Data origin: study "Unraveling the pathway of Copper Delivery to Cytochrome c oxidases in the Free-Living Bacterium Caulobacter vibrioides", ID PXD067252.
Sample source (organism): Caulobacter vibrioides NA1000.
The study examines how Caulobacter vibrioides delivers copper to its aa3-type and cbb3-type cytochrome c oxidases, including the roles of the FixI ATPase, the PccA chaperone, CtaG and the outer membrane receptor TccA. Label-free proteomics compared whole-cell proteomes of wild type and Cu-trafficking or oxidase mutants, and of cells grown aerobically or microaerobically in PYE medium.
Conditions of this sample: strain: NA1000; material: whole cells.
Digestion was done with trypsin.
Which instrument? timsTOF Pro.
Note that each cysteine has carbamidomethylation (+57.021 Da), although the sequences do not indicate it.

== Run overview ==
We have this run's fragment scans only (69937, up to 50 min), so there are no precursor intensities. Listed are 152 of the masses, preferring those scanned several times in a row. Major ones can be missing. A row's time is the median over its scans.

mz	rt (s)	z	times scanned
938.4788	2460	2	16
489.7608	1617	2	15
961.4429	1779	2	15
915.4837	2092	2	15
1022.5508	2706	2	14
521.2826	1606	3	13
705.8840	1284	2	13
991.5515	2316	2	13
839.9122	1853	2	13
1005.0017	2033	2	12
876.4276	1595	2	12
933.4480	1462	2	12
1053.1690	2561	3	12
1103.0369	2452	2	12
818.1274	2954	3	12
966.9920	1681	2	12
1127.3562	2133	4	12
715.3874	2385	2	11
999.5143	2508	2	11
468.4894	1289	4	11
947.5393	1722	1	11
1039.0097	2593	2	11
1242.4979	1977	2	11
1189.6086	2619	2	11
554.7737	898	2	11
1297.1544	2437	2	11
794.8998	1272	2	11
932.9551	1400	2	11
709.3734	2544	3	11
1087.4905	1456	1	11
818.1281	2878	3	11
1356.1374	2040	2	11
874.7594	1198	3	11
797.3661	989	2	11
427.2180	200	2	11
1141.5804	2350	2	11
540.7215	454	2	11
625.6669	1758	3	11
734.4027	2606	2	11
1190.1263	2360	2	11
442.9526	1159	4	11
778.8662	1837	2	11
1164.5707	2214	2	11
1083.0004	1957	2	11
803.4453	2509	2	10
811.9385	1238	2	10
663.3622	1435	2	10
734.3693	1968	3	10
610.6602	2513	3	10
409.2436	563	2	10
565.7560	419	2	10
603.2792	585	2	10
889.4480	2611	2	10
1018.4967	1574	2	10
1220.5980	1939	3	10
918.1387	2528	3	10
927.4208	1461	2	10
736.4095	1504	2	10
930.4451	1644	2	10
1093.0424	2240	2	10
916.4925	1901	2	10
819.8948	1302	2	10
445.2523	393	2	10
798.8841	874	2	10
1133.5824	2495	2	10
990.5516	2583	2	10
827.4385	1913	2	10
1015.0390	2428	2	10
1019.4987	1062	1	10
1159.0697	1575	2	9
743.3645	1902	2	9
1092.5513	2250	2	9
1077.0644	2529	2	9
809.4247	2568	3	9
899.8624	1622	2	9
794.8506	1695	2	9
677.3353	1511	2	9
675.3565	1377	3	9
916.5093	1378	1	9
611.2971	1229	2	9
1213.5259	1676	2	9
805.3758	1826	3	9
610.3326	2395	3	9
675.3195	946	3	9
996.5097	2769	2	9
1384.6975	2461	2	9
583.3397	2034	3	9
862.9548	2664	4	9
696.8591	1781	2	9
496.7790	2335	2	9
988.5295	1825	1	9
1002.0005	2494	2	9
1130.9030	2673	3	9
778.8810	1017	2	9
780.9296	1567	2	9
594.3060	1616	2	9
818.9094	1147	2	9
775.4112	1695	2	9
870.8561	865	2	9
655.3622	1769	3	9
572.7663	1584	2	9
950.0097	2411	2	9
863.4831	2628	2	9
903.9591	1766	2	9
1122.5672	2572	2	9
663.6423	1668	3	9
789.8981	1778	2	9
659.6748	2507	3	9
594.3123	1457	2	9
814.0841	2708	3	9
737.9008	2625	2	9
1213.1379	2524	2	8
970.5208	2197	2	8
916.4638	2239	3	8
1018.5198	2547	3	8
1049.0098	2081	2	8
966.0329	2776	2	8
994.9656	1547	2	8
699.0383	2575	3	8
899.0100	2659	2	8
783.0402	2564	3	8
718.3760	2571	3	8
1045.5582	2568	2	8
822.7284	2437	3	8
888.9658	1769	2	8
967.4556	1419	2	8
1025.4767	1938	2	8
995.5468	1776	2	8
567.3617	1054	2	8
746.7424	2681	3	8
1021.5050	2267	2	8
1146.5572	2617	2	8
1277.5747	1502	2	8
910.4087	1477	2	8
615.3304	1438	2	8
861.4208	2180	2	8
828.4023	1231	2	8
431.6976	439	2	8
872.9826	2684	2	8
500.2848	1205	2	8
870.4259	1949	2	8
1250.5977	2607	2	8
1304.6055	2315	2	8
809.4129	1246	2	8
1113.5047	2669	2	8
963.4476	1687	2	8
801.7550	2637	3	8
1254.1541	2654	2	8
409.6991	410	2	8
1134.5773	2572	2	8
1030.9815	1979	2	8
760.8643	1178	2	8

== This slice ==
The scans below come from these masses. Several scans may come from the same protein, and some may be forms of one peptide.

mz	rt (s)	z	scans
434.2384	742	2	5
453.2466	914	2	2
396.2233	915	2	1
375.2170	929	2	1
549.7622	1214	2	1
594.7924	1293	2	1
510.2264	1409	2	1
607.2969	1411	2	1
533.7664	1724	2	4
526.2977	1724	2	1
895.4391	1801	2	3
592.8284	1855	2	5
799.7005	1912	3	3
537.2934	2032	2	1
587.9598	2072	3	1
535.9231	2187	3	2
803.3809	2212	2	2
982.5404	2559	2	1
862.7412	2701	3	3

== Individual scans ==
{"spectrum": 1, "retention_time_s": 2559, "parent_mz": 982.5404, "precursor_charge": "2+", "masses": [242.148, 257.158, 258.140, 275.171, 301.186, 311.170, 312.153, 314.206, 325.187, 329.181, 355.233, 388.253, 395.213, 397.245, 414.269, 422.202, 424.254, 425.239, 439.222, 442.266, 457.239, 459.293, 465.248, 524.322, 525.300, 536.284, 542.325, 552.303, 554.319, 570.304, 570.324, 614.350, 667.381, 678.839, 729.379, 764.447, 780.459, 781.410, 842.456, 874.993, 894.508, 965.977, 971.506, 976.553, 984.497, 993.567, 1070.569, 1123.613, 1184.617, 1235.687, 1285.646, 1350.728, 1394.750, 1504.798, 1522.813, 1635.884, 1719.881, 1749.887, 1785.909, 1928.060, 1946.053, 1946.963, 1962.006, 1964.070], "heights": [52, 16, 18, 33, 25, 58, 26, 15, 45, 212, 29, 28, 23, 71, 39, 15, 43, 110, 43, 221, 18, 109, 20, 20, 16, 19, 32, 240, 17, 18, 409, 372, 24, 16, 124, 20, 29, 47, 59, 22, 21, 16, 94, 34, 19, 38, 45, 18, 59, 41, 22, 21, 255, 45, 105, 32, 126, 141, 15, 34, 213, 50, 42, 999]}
Interpreted peaks: none
Best match: unassigned

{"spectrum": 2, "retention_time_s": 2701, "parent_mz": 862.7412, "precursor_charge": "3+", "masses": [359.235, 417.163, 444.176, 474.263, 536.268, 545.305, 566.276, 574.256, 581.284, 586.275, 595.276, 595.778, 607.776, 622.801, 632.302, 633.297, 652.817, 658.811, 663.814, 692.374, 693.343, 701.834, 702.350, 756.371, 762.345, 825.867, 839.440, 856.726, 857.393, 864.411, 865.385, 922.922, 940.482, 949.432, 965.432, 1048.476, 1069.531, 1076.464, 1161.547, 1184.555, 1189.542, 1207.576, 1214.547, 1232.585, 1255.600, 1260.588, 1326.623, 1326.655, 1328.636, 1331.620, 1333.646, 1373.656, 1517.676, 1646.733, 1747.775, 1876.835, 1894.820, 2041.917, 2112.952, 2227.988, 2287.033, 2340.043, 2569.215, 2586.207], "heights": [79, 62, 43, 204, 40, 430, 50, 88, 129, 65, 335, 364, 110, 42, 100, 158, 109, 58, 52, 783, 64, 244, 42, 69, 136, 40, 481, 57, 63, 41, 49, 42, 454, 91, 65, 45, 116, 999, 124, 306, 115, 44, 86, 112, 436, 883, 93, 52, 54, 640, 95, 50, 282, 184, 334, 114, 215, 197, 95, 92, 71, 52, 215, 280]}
Interpreted peaks: y3 = 359.235, internal-ADET = 417.163, y4 = 474.263, y5 = 545.305, b10-H2O++ = 586.275, b10++ = 595.276, b10++ iso1 = 595.778, b5 = 633.297, y12++ = 663.814, y6 = 692.374, b13++ = 701.834, b6 = 762.345, y7 = 839.440, p-H2O+++ = 856.726, b16-H2O++ = 865.385, y8 = 940.482, b19-NH3++ = 1048.476, y9 = 1069.531, b9 = 1076.464, a10 = 1161.547, y10 = 1184.555, b10 = 1189.542, a11 = 1232.585, y11 = 1255.600, b11 = 1260.588, y12 = 1326.623, b12 = 1331.620, b14 = 1517.676, b15 = 1646.733, b16 = 1747.775, b17-H2O = 1876.835, b17 = 1894.820, b18 = 2041.917, b19 = 2112.952, b20 = 2227.988, p = 2586.207
Best match: FDRDVEGEQLAAADETFFADLAR
Match confidence: 99%
From: Transcription antitermination protein NusB (nusB, B8H535)

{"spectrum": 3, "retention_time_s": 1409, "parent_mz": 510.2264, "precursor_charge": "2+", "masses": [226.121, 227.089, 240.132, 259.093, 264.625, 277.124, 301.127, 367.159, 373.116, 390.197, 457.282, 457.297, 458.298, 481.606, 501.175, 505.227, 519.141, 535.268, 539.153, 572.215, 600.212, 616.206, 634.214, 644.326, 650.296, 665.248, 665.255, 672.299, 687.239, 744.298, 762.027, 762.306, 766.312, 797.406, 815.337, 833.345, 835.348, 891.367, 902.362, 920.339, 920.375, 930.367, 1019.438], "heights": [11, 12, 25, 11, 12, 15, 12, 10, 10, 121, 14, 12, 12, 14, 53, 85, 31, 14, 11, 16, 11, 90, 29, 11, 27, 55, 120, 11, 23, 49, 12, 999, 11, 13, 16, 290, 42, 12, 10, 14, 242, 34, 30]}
Interpreted peaks: b3-H2O = 240.132, internal-PCD = 373.116, y4 = 390.197, internal-PCDGA = 501.175, y5 = 505.227, internal-PCDGAD = 616.206, y6 = 665.255, y7-H2O = 744.298, y7 = 762.306, y8-H2O = 815.337, y8 = 833.345, y9-H2O = 902.362, y9 = 920.375, p = 1019.438
Best match: VSAPCDGADK
Match confidence: 99%
From: Glyceraldehyde 3-phosphate dehydrogenase (CCNA_03358, A0A0H3CEP3)

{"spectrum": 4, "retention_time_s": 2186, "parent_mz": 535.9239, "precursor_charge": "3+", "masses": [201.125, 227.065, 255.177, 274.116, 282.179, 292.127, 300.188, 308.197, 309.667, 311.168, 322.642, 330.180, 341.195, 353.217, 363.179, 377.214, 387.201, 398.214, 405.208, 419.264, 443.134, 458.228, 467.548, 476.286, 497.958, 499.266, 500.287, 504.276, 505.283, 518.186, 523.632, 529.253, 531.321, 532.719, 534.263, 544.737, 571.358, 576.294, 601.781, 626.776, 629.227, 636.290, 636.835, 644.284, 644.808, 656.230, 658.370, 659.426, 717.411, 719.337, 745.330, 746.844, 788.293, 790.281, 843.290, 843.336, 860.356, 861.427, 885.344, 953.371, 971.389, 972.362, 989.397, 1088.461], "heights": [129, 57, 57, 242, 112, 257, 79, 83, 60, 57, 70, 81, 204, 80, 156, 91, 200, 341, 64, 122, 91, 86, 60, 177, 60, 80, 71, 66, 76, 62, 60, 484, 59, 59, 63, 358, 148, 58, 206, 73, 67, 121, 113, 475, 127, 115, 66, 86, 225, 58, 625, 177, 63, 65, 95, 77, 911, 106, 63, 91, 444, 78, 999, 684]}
Interpreted peaks: internal-SL = 201.125, internal-GFS-H2O = 274.116, internal-GFS = 292.127, y6++ = 322.642, y3 = 341.195, b4-H2O = 387.201, y4 = 398.214, b4 = 405.208, b5-H2O = 500.287, y5 = 529.253, y10++ = 544.737, y12-NH3++ = 636.290, y6 = 644.284, y12++ = 644.808, y7 = 745.330, y14++ = 746.844, y8-NH3 = 843.336, y8 = 860.356, b8 = 861.427, y9-H2O = 971.389, y9-NH3 = 972.362, y9 = 989.397, y10 = 1088.461
Best match: LGFSLVEDTDMGHGK
Match confidence: 99%
From: Glyoxalase family protein (CCNA_02101, A0A0H3C868)

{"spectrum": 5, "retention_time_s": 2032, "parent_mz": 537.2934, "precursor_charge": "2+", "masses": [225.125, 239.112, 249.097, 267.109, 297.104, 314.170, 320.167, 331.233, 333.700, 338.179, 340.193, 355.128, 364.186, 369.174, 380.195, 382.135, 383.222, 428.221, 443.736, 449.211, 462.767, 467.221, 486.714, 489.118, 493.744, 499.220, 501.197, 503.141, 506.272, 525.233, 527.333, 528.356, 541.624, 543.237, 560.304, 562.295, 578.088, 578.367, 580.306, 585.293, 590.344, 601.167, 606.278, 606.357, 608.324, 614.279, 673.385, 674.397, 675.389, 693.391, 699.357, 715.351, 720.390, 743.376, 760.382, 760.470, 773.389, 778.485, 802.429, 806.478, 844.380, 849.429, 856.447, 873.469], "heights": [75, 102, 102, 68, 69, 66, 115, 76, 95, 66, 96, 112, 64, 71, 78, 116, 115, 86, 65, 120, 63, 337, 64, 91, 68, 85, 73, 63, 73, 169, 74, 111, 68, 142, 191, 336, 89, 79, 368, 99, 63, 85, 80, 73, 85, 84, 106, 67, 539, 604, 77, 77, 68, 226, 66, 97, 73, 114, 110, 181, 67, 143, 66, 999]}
Interpreted peaks: y3 = 331.233, y5 = 560.304, y6 = 673.385, y7 = 802.429, y8-NH3 = 856.447, y8 = 873.469
Best match: TVAELNDALK
Match confidence: 99%
From: Glyceraldehyde 3-phosphate dehydrogenase (CCNA_03358, A0A0H3CEP3)

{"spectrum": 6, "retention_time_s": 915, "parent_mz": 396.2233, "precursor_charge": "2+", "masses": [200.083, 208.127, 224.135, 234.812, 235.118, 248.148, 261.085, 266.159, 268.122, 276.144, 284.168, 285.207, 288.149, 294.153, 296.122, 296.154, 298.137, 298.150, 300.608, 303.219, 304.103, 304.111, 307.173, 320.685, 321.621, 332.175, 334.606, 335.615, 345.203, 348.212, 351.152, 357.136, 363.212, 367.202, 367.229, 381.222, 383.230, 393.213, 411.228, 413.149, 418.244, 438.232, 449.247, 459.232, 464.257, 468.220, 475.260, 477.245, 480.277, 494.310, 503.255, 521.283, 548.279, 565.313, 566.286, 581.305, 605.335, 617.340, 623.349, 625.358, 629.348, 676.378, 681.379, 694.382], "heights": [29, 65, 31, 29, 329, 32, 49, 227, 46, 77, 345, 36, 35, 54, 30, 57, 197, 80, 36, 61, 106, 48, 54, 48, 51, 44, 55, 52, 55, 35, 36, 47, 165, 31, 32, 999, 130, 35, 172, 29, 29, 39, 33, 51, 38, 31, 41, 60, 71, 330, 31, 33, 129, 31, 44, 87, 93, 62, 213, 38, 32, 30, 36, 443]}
Interpreted peaks: internal-PH = 235.118, y2-H2O = 266.159, y2 = 284.168, b3 = 298.137, y3-H2O = 363.212, y3 = 381.222, b4-H2O = 393.213, b4 = 411.228, internal-ELPH = 477.245, y4 = 494.310, y5-H2O = 605.335, y5 = 623.349, y6-H2O = 676.378, y6 = 694.382
Best match: PAELPHK
Match confidence: 99%
From: Glyceraldehyde 3-phosphate dehydrogenase (CCNA_03358, A0A0H3CEP3)

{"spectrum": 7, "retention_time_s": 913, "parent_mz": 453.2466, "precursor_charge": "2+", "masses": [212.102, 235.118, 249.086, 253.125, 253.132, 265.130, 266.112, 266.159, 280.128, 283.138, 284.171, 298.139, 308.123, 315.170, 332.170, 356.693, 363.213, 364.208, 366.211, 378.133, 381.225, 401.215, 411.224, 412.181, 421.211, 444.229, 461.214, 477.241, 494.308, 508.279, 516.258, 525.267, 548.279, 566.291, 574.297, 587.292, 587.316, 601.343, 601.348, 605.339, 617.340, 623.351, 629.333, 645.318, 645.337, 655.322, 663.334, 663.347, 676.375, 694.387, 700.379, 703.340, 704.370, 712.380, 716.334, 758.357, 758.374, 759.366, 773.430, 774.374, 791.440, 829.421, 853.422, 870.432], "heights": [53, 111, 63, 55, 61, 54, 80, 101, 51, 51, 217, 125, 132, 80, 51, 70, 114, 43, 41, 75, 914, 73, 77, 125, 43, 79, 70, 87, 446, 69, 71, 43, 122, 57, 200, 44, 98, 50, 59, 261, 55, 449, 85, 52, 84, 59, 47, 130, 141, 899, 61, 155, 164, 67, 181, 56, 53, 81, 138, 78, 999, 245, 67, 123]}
Relative to scan 6, the neutral mass is about 114.05 Da heavier. The peaks in common include that scan's y2, y3, y4, y5 and y6. Moved by the same mass: scan 6's b3 to 412.181 (b4 here), b4 to 525.267 (b5 here).
Interpreted peaks: b2 = 212.102, internal-PH = 235.118, b3-H2O = 265.130, b3-NH3 = 266.112, y2-H2O = 266.159, internal-PAE-H2O = 280.128, b3 = 283.138, y2 = 284.171, internal-PAE = 298.139, y3-H2O = 363.213, y3 = 381.225, internal-PAEL = 411.224, b4 = 412.181, internal-ELPH = 477.241, y4 = 494.308, internal-PAELP = 508.279, b5 = 525.267, y5-H2O = 605.339, y5 = 623.351, internal-PAELPH = 645.337, y6-H2O = 676.375, y6 = 694.387, b7 = 759.366, y7-H2O = 773.430, y7 = 791.440
Best match: NPAELPHK
Match confidence: 99%
From: Glyceraldehyde 3-phosphate dehydrogenase (CCNA_03358, A0A0H3CEP3)

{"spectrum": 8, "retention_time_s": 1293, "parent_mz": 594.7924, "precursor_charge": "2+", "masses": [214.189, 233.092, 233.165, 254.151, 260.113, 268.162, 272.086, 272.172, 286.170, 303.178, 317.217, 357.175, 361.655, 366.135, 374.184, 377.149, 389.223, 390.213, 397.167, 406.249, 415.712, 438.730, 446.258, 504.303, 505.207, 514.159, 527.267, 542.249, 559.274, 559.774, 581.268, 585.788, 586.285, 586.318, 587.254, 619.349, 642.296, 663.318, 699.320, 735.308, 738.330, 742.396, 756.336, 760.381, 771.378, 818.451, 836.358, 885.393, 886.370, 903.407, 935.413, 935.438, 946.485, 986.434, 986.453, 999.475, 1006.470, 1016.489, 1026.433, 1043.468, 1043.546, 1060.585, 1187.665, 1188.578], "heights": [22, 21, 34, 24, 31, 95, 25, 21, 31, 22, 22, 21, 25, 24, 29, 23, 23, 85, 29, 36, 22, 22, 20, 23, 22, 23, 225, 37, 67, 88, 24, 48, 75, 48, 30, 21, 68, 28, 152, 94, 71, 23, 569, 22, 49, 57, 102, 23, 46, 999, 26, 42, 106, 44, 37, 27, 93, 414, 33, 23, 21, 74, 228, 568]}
Interpreted peaks: b3-H2O = 268.162, y3 = 303.178, internal-FGGD = 377.149, y4 = 390.213, y5 = 527.267, y11++ = 559.274, y11++ iso1 = 559.774, p-H2O++ = 585.788, p-NH3++ = 586.285, y6 = 642.296, y7 = 699.320, y8-H2O = 738.330, y8 = 756.336, y9-H2O = 885.393, y9-NH3 = 886.370, y9 = 903.407, y10-NH3 = 999.475, y10 = 1016.489, p = 1188.578
Best match: ATLFGGDHSAGR
Match confidence: 99%
From: Acetyltransferase (CCNA_01147, A0A0H3C785)

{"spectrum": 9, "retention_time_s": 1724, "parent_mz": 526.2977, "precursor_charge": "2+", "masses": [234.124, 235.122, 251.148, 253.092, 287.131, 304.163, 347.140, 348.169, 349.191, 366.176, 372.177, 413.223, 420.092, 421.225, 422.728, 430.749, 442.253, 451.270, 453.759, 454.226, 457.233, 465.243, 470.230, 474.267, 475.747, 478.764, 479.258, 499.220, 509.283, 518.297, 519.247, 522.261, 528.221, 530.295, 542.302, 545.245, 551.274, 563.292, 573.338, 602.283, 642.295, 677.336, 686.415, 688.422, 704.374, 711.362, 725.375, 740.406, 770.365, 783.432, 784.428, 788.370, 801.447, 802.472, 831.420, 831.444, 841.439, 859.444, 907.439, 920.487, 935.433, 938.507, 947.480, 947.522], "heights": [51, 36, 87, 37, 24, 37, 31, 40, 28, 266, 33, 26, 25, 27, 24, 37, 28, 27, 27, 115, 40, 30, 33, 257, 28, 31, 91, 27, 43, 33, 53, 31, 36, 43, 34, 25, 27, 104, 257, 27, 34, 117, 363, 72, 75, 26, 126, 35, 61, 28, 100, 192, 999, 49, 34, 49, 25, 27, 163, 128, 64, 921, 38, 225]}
Interpreted peaks: b2 = 251.148, internal-HD = 253.092, y2-NH3 = 287.131, y2 = 304.163, b3-H2O = 348.169, b3 = 366.176, a4 = 451.270, y4-NH3 = 457.233, internal-HDLV = 465.243, y4 = 474.267, b4 = 479.258, y5 = 573.338, y6 = 686.415, y7-H2O = 783.432, y7-NH3 = 784.428, y7 = 801.447, y8-H2O = 920.487, y8 = 938.507
Best match: IHDLVGIER
Match confidence: 99%
From: Glyceraldehyde 3-phosphate dehydrogenase (CCNA_03358, A0A0H3CEP3)

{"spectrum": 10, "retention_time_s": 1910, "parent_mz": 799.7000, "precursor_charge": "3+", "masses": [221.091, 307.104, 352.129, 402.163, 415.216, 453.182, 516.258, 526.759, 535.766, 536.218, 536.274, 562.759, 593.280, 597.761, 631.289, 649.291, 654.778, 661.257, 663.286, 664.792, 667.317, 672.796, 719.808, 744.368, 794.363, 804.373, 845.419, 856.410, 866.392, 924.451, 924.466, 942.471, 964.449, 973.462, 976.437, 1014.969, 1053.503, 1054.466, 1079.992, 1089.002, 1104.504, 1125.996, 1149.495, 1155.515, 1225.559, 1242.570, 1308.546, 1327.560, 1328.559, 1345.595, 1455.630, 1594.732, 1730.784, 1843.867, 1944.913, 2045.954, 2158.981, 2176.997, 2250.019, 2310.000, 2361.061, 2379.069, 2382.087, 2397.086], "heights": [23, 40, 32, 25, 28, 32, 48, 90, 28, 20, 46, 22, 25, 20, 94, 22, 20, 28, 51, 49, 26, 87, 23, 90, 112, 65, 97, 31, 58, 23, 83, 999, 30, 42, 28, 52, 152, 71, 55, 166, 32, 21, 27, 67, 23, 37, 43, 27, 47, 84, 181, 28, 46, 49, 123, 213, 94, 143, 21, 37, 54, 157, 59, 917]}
Interpreted peaks: b2 = 221.091, b3 = 352.129, internal-TGDQ = 402.163, y3 = 415.216, b4 = 453.182, y4 = 516.258, y9-H2O++ = 526.759, y9++ = 535.766, b5-H2O = 536.218, y10++ = 593.280, b11-H2O++ = 597.761, y5 = 631.289, b6-H2O = 649.291, b6 = 667.317, b13-NH3++ = 719.808, y6 = 744.368, b7 = 804.373, y7 = 845.419, y8-H2O = 924.466, y8 = 942.471, y17-NH3++ = 964.449, y18-NH3++ = 1014.969, y9-NH3 = 1053.503, b9 = 1054.466, y19-H2O++ = 1079.992, y19++ = 1089.002, b20++ = 1125.996, b10 = 1155.515, y11-NH3 = 1225.559, y11 = 1242.570, b12 = 1327.560, b13 = 1455.630, y15 = 1730.784, y16 = 1843.867, y17 = 1944.913, y18 = 2045.954, y19-H2O = 2158.981, y19 = 2176.997, p = 2397.086
Best match: GYMTTIHSYTGDQPTLDTMHK
Match confidence: 99%
From: Glyceraldehyde 3-phosphate dehydrogenase (CCNA_03358, A0A0H3CEP3)

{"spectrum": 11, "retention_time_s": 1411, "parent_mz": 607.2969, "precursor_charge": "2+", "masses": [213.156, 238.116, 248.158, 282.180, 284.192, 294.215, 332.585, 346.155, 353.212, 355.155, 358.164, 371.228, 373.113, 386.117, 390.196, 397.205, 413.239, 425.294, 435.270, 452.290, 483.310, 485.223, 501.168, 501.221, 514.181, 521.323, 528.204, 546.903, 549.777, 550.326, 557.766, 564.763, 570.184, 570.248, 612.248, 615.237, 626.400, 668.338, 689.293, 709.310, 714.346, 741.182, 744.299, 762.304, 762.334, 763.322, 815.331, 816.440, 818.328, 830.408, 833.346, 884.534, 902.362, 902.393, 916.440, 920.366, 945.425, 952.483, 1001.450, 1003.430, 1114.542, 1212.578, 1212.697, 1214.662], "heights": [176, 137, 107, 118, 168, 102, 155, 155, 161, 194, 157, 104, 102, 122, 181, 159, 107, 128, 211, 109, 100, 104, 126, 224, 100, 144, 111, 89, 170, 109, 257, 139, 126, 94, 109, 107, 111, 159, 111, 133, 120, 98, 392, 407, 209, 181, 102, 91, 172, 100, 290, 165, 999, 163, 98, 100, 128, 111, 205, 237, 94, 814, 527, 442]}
Against scan 3, the neutral mass is about 194.14 Da heavier. Shared peaks include that scan's y4, y7 and y8.
Interpreted peaks: b2 = 213.156, internal-S(-18.01)AP = 238.116, internal-LVS(-18.01) = 282.180, b3-H2O = 294.215, y4 = 390.196, b5 = 452.290, y10++ = 501.221, y11++ = 557.766, y7-H2O = 744.299, y7 = 762.304, y8-H2O = 815.331, y8 = 833.346, y9 = 902.362, y10 = 1001.450, y11 = 1114.542
Best match: VLVS(-18.01)APCDGADK
Match confidence: 80%
Lower-ranked matches: VLVSAPCD(-18.01)GADK (5%)
From: Glyceraldehyde 3-phosphate dehydrogenase (CCNA_03358, A0A0H3CEP3)

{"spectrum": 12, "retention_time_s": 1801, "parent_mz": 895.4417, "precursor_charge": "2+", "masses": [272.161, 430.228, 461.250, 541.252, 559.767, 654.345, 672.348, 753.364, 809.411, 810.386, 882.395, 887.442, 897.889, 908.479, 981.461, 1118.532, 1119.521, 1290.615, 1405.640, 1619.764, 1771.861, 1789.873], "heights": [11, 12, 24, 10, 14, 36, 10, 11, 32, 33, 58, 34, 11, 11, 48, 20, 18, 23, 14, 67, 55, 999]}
Interpreted peaks: none
Best match: no peptide assigned
Seems to contain ions of: GITINTAHVEYETANR/2 at m/z 894.94, with b3 = 272.161, y4 = 461.250, y7 = 882.395, y8 = 981.461, y11 = 1290.615

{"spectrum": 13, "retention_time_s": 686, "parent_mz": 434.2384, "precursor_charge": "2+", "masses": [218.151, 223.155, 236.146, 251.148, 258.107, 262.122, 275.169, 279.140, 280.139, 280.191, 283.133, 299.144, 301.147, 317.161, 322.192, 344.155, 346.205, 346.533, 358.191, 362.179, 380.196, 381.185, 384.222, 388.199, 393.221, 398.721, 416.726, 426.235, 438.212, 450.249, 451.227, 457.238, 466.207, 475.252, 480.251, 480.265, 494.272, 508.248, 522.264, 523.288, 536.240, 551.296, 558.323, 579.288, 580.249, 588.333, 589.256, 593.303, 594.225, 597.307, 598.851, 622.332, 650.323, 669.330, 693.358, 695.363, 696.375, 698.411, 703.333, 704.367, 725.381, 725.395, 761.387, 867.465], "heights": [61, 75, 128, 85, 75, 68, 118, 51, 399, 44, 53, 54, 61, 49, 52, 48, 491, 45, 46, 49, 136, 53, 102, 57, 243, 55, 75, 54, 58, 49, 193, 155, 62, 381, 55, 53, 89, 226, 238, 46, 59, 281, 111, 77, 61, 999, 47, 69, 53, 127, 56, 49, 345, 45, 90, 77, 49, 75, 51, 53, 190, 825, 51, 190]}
Interpreted peaks: y2 = 218.151, internal-HL-CO = 223.155, internal-HL = 251.148, internal-EAG = 258.107, y3 = 275.169, b3 = 280.139, y4 = 346.205, b4 = 393.221, y8++ = 398.721, internal-AHLE = 451.227, y5-H2O = 457.238, y5 = 475.252, a5 = 494.272, b5 = 522.264, y6 = 588.333, b6 = 593.303, a7 = 622.332, b7 = 650.323, y7 = 725.395, p = 867.465
Best match: AAHLEAGAK
Match confidence: 99%
From: Glyceraldehyde 3-phosphate dehydrogenase (CCNA_03358, A0A0H3CEP3)

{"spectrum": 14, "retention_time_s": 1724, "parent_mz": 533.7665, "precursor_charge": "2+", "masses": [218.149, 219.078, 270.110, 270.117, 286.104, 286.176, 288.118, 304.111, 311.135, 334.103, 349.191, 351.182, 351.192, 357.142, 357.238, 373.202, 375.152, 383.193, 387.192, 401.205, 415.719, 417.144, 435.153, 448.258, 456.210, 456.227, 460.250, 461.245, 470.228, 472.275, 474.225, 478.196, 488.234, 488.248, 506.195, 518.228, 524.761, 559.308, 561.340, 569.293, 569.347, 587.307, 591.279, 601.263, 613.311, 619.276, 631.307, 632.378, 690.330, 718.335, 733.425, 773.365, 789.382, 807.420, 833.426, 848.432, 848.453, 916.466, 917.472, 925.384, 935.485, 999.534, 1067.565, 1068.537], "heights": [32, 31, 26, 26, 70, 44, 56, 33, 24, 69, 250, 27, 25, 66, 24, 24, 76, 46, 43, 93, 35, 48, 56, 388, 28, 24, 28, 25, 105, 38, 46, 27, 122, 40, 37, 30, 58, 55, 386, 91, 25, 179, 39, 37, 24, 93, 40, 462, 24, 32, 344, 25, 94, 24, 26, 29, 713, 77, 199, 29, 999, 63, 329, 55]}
Interpreted peaks: y2 = 218.149, b2 = 219.078, internal-DTA-H2O = 270.110, internal-SDT-H2O = 286.104, internal-TAL = 286.176, internal-DTA = 288.118, internal-SDT = 304.111, b3 = 334.103, y3 = 349.191, internal-SDTA = 375.152, internal-DTAL = 401.205, y8-H2O++ = 415.719, b4-H2O = 417.144, b4 = 435.153, y4 = 448.258, a5 = 478.196, b5 = 506.195, p-H2O++ = 524.761, y5 = 561.340, a6 = 591.279, b6-H2O = 601.263, b6 = 619.276, y6 = 632.378, b7 = 718.335, y7 = 733.425, y8 = 848.453, y9-H2O = 917.472, y9 = 935.485
Best match: MSDTALVMAK
Match confidence: 99%
From: Glyceraldehyde 3-phosphate dehydrogenase (CCNA_03358, A0A0H3CEP3)

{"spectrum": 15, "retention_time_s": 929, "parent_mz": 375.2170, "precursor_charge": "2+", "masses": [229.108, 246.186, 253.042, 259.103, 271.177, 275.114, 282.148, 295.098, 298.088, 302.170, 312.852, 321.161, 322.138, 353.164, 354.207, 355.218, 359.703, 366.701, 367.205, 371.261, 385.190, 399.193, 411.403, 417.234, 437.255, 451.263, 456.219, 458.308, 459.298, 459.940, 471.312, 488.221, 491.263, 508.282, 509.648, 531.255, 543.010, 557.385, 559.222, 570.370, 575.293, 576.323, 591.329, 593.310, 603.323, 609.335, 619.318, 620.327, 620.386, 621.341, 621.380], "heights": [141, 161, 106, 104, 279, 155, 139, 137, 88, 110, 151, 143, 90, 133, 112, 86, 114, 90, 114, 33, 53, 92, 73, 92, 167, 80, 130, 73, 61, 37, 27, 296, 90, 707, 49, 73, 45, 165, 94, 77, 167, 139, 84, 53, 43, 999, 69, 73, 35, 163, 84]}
Interpreted peaks: none
Best match: not identified

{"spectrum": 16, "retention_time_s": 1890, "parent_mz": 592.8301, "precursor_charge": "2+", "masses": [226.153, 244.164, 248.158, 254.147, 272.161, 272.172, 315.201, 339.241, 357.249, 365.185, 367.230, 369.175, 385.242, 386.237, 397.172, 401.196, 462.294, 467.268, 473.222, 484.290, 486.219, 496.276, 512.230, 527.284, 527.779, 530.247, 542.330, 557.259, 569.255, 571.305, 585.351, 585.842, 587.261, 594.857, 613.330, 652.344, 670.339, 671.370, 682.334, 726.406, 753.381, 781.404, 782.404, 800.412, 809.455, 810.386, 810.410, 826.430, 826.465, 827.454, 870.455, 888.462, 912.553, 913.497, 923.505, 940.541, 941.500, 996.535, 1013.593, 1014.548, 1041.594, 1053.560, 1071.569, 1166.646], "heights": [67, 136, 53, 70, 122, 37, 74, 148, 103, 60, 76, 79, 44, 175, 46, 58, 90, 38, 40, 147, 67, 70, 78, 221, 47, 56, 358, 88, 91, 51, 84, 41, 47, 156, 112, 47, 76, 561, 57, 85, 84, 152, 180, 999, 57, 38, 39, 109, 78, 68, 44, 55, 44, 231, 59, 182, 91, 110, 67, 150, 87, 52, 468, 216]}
Interpreted peaks: none
Best match: unknown

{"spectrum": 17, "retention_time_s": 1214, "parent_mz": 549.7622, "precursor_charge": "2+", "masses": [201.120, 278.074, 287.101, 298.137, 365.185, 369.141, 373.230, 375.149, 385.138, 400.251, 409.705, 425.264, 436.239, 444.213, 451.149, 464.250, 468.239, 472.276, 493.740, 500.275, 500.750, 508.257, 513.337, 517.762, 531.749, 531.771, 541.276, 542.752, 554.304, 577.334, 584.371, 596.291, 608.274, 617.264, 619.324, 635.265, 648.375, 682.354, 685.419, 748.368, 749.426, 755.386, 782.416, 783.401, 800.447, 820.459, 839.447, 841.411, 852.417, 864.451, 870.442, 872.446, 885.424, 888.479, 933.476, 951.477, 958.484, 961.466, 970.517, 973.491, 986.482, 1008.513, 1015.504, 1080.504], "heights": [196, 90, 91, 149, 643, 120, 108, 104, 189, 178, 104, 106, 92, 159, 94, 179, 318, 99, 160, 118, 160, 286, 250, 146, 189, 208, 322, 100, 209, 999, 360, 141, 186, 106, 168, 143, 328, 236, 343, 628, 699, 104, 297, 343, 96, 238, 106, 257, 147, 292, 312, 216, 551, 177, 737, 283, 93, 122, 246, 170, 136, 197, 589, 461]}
Interpreted peaks: y2-NH3 = 201.120, y3 = 365.185, internal-SDTA = 375.149, b4 = 451.149, y4 = 464.250, y5-CH4SO = 513.337, p-CH4SO++ = 517.762, y5 = 577.334, b6-H2O = 617.264, b6 = 635.265, y6 = 648.375, y7-CH4SO = 685.419, y7 = 749.426, y8-CH4SO = 800.447, y8 = 864.451, y9-H2O = 933.476, y9 = 951.477
Best match: M(+15.99)SDTALVM(+15.99)AK
Match confidence: 99%
From: Glyceraldehyde 3-phosphate dehydrogenase (CCNA_03358, A0A0H3CEP3)

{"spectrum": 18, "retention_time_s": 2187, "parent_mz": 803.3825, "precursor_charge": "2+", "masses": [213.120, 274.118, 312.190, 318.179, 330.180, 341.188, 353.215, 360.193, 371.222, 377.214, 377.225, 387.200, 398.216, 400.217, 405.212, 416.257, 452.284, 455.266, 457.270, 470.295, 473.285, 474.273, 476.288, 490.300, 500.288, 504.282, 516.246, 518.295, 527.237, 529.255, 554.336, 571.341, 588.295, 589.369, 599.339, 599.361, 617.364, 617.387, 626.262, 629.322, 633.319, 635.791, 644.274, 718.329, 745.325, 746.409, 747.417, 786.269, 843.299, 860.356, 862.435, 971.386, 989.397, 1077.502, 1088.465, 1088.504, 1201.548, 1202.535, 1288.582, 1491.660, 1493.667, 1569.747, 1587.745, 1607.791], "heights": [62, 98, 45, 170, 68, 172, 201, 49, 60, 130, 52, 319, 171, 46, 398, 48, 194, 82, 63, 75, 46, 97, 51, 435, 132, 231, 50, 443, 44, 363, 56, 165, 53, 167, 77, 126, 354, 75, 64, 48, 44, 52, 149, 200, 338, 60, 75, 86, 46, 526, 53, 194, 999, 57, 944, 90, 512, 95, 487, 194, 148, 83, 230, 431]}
Same neutral mass as scan 4, at another charge and at about the same time. The peaks in common include scan 4's y3, y4, y5, y6, y7, y8, y9 and y10.
Interpreted peaks: b3 = 318.179, y3 = 341.188, a4 = 377.214, b4-H2O = 387.200, y4 = 398.216, b4 = 405.212, a5 = 490.300, b5-H2O = 500.288, b5 = 518.295, y5 = 529.255, a6 = 589.369, b6-H2O = 599.361, b6 = 617.364, y6-H2O = 626.262, y12-H2O++ = 635.791, y6 = 644.274, y13++ = 718.329, y7 = 745.325, b7 = 746.409, y8 = 860.356, y9-H2O = 971.386, y9 = 989.397, b10 = 1077.502, y10 = 1088.465, y11 = 1201.548, y12 = 1288.582
Best match: LGFSLVEDTDMGHGK
Match confidence: 99%
From: Glyoxalase family protein (CCNA_02101, A0A0H3C868)

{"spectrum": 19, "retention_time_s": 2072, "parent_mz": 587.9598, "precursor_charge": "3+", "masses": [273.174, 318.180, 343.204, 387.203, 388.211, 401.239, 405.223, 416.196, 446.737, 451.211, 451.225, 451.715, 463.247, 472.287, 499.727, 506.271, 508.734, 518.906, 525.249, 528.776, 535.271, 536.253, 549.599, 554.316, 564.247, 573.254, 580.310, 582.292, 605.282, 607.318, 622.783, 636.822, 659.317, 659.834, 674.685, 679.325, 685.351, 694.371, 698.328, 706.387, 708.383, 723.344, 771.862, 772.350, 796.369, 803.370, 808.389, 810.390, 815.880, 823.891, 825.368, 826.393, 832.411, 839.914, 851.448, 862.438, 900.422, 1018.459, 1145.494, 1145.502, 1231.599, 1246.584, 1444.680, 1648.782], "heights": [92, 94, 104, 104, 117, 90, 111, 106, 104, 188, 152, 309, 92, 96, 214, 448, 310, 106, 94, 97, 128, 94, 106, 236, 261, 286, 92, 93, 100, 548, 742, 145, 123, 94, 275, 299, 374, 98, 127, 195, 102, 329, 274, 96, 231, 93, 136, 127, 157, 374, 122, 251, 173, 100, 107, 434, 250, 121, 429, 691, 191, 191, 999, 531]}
Compared with scan 18, this peptide measures about 156.11 Da heavier. Recurring here: that scan's b3. Shifted by that mass, divided by the ion's charge: that scan's y4 to 554.316 (y5 here), y5 to 685.351 (y6 here), y9 to 1145.502 (y10 here), y12 to 1444.680 (y13 here), y13++ to 796.369 (y14++ here).
Interpreted peaks: b3 = 318.180, y3-NH3 = 343.204, b4-H2O = 387.203, y8++ = 451.225, y9-H2O++ = 499.727, y9++ = 508.734, y5 = 554.316, y10-H2O++ = 564.247, y10++ = 573.254, p-NH3+++ = 582.292, y11++ = 622.783, y12++ = 679.325, y6 = 685.351, y14++ = 796.369, y15-H2O++ = 815.880, y10 = 1145.502, y13 = 1444.680, y15 = 1648.782
Best match: LGFSLVEDTDMGHGKR
Match confidence: 99%
From: Glyoxalase family protein (CCNA_02101, A0A0H3C868)

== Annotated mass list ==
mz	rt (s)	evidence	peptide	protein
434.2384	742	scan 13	AAHLEAGAK	Glyceraldehyde 3-phosphate dehydrogenase (A0A0H3CEP3)
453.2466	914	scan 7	NPAELPHK	Glyceraldehyde 3-phosphate dehydrogenase (A0A0H3CEP3)
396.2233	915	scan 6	PAELPHK	Glyceraldehyde 3-phosphate dehydrogenase (A0A0H3CEP3)
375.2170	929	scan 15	unknown	-
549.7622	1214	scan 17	M(+15.99)SDTALVM(+15.99)AK	Glyceraldehyde 3-phosphate dehydrogenase (A0A0H3CEP3)
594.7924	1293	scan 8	ATLFGGDHSAGR	Acetyltransferase (A0A0H3C785)
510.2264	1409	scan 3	VSAPCDGADK	Glyceraldehyde 3-phosphate dehydrogenase (A0A0H3CEP3)
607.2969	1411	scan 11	VLVS(-18.01)APCDGADK (site uncertain)	Glyceraldehyde 3-phosphate dehydrogenase (A0A0H3CEP3)
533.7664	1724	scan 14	MSDTALVMAK	Glyceraldehyde 3-phosphate dehydrogenase (A0A0H3CEP3)
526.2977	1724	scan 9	IHDLVGIER	Glyceraldehyde 3-phosphate dehydrogenase (A0A0H3CEP3)
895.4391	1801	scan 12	unknown	-
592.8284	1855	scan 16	unknown	-
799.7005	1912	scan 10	GYMTTIHSYTGDQPTLDTMHK	Glyceraldehyde 3-phosphate dehydrogenase (A0A0H3CEP3)
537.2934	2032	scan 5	TVAELNDALK	Glyceraldehyde 3-phosphate dehydrogenase (A0A0H3CEP3)
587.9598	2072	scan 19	LGFSLVEDTDMGHGKR	Glyoxalase family protein (A0A0H3C868)
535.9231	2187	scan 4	LGFSLVEDTDMGHGK	Glyoxalase family protein (A0A0H3C868)
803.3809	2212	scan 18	LGFSLVEDTDMGHGK	Glyoxalase family protein (A0A0H3C868)
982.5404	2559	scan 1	unknown	-
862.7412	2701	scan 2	FDRDVEGEQLAAADETFFADLAR	nusB

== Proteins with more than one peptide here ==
- Scans 3, 5, 6, 7, 9, 10, 11, 13, 14 and 17: 9 peptides of Glyceraldehyde 3-phosphate dehydrogenase (CCNA_03358, A0A0H3CEP3). These scans cover residues 81-88, 109-117, 119-130, 165-194, 254-263 and 324-333 of its 335 residues.
- Scans 4, 18 and 19: 2 peptides of Glyoxalase family protein (CCNA_02101, A0A0H3C868). These scans cover residues 26-41 of its 128 residues.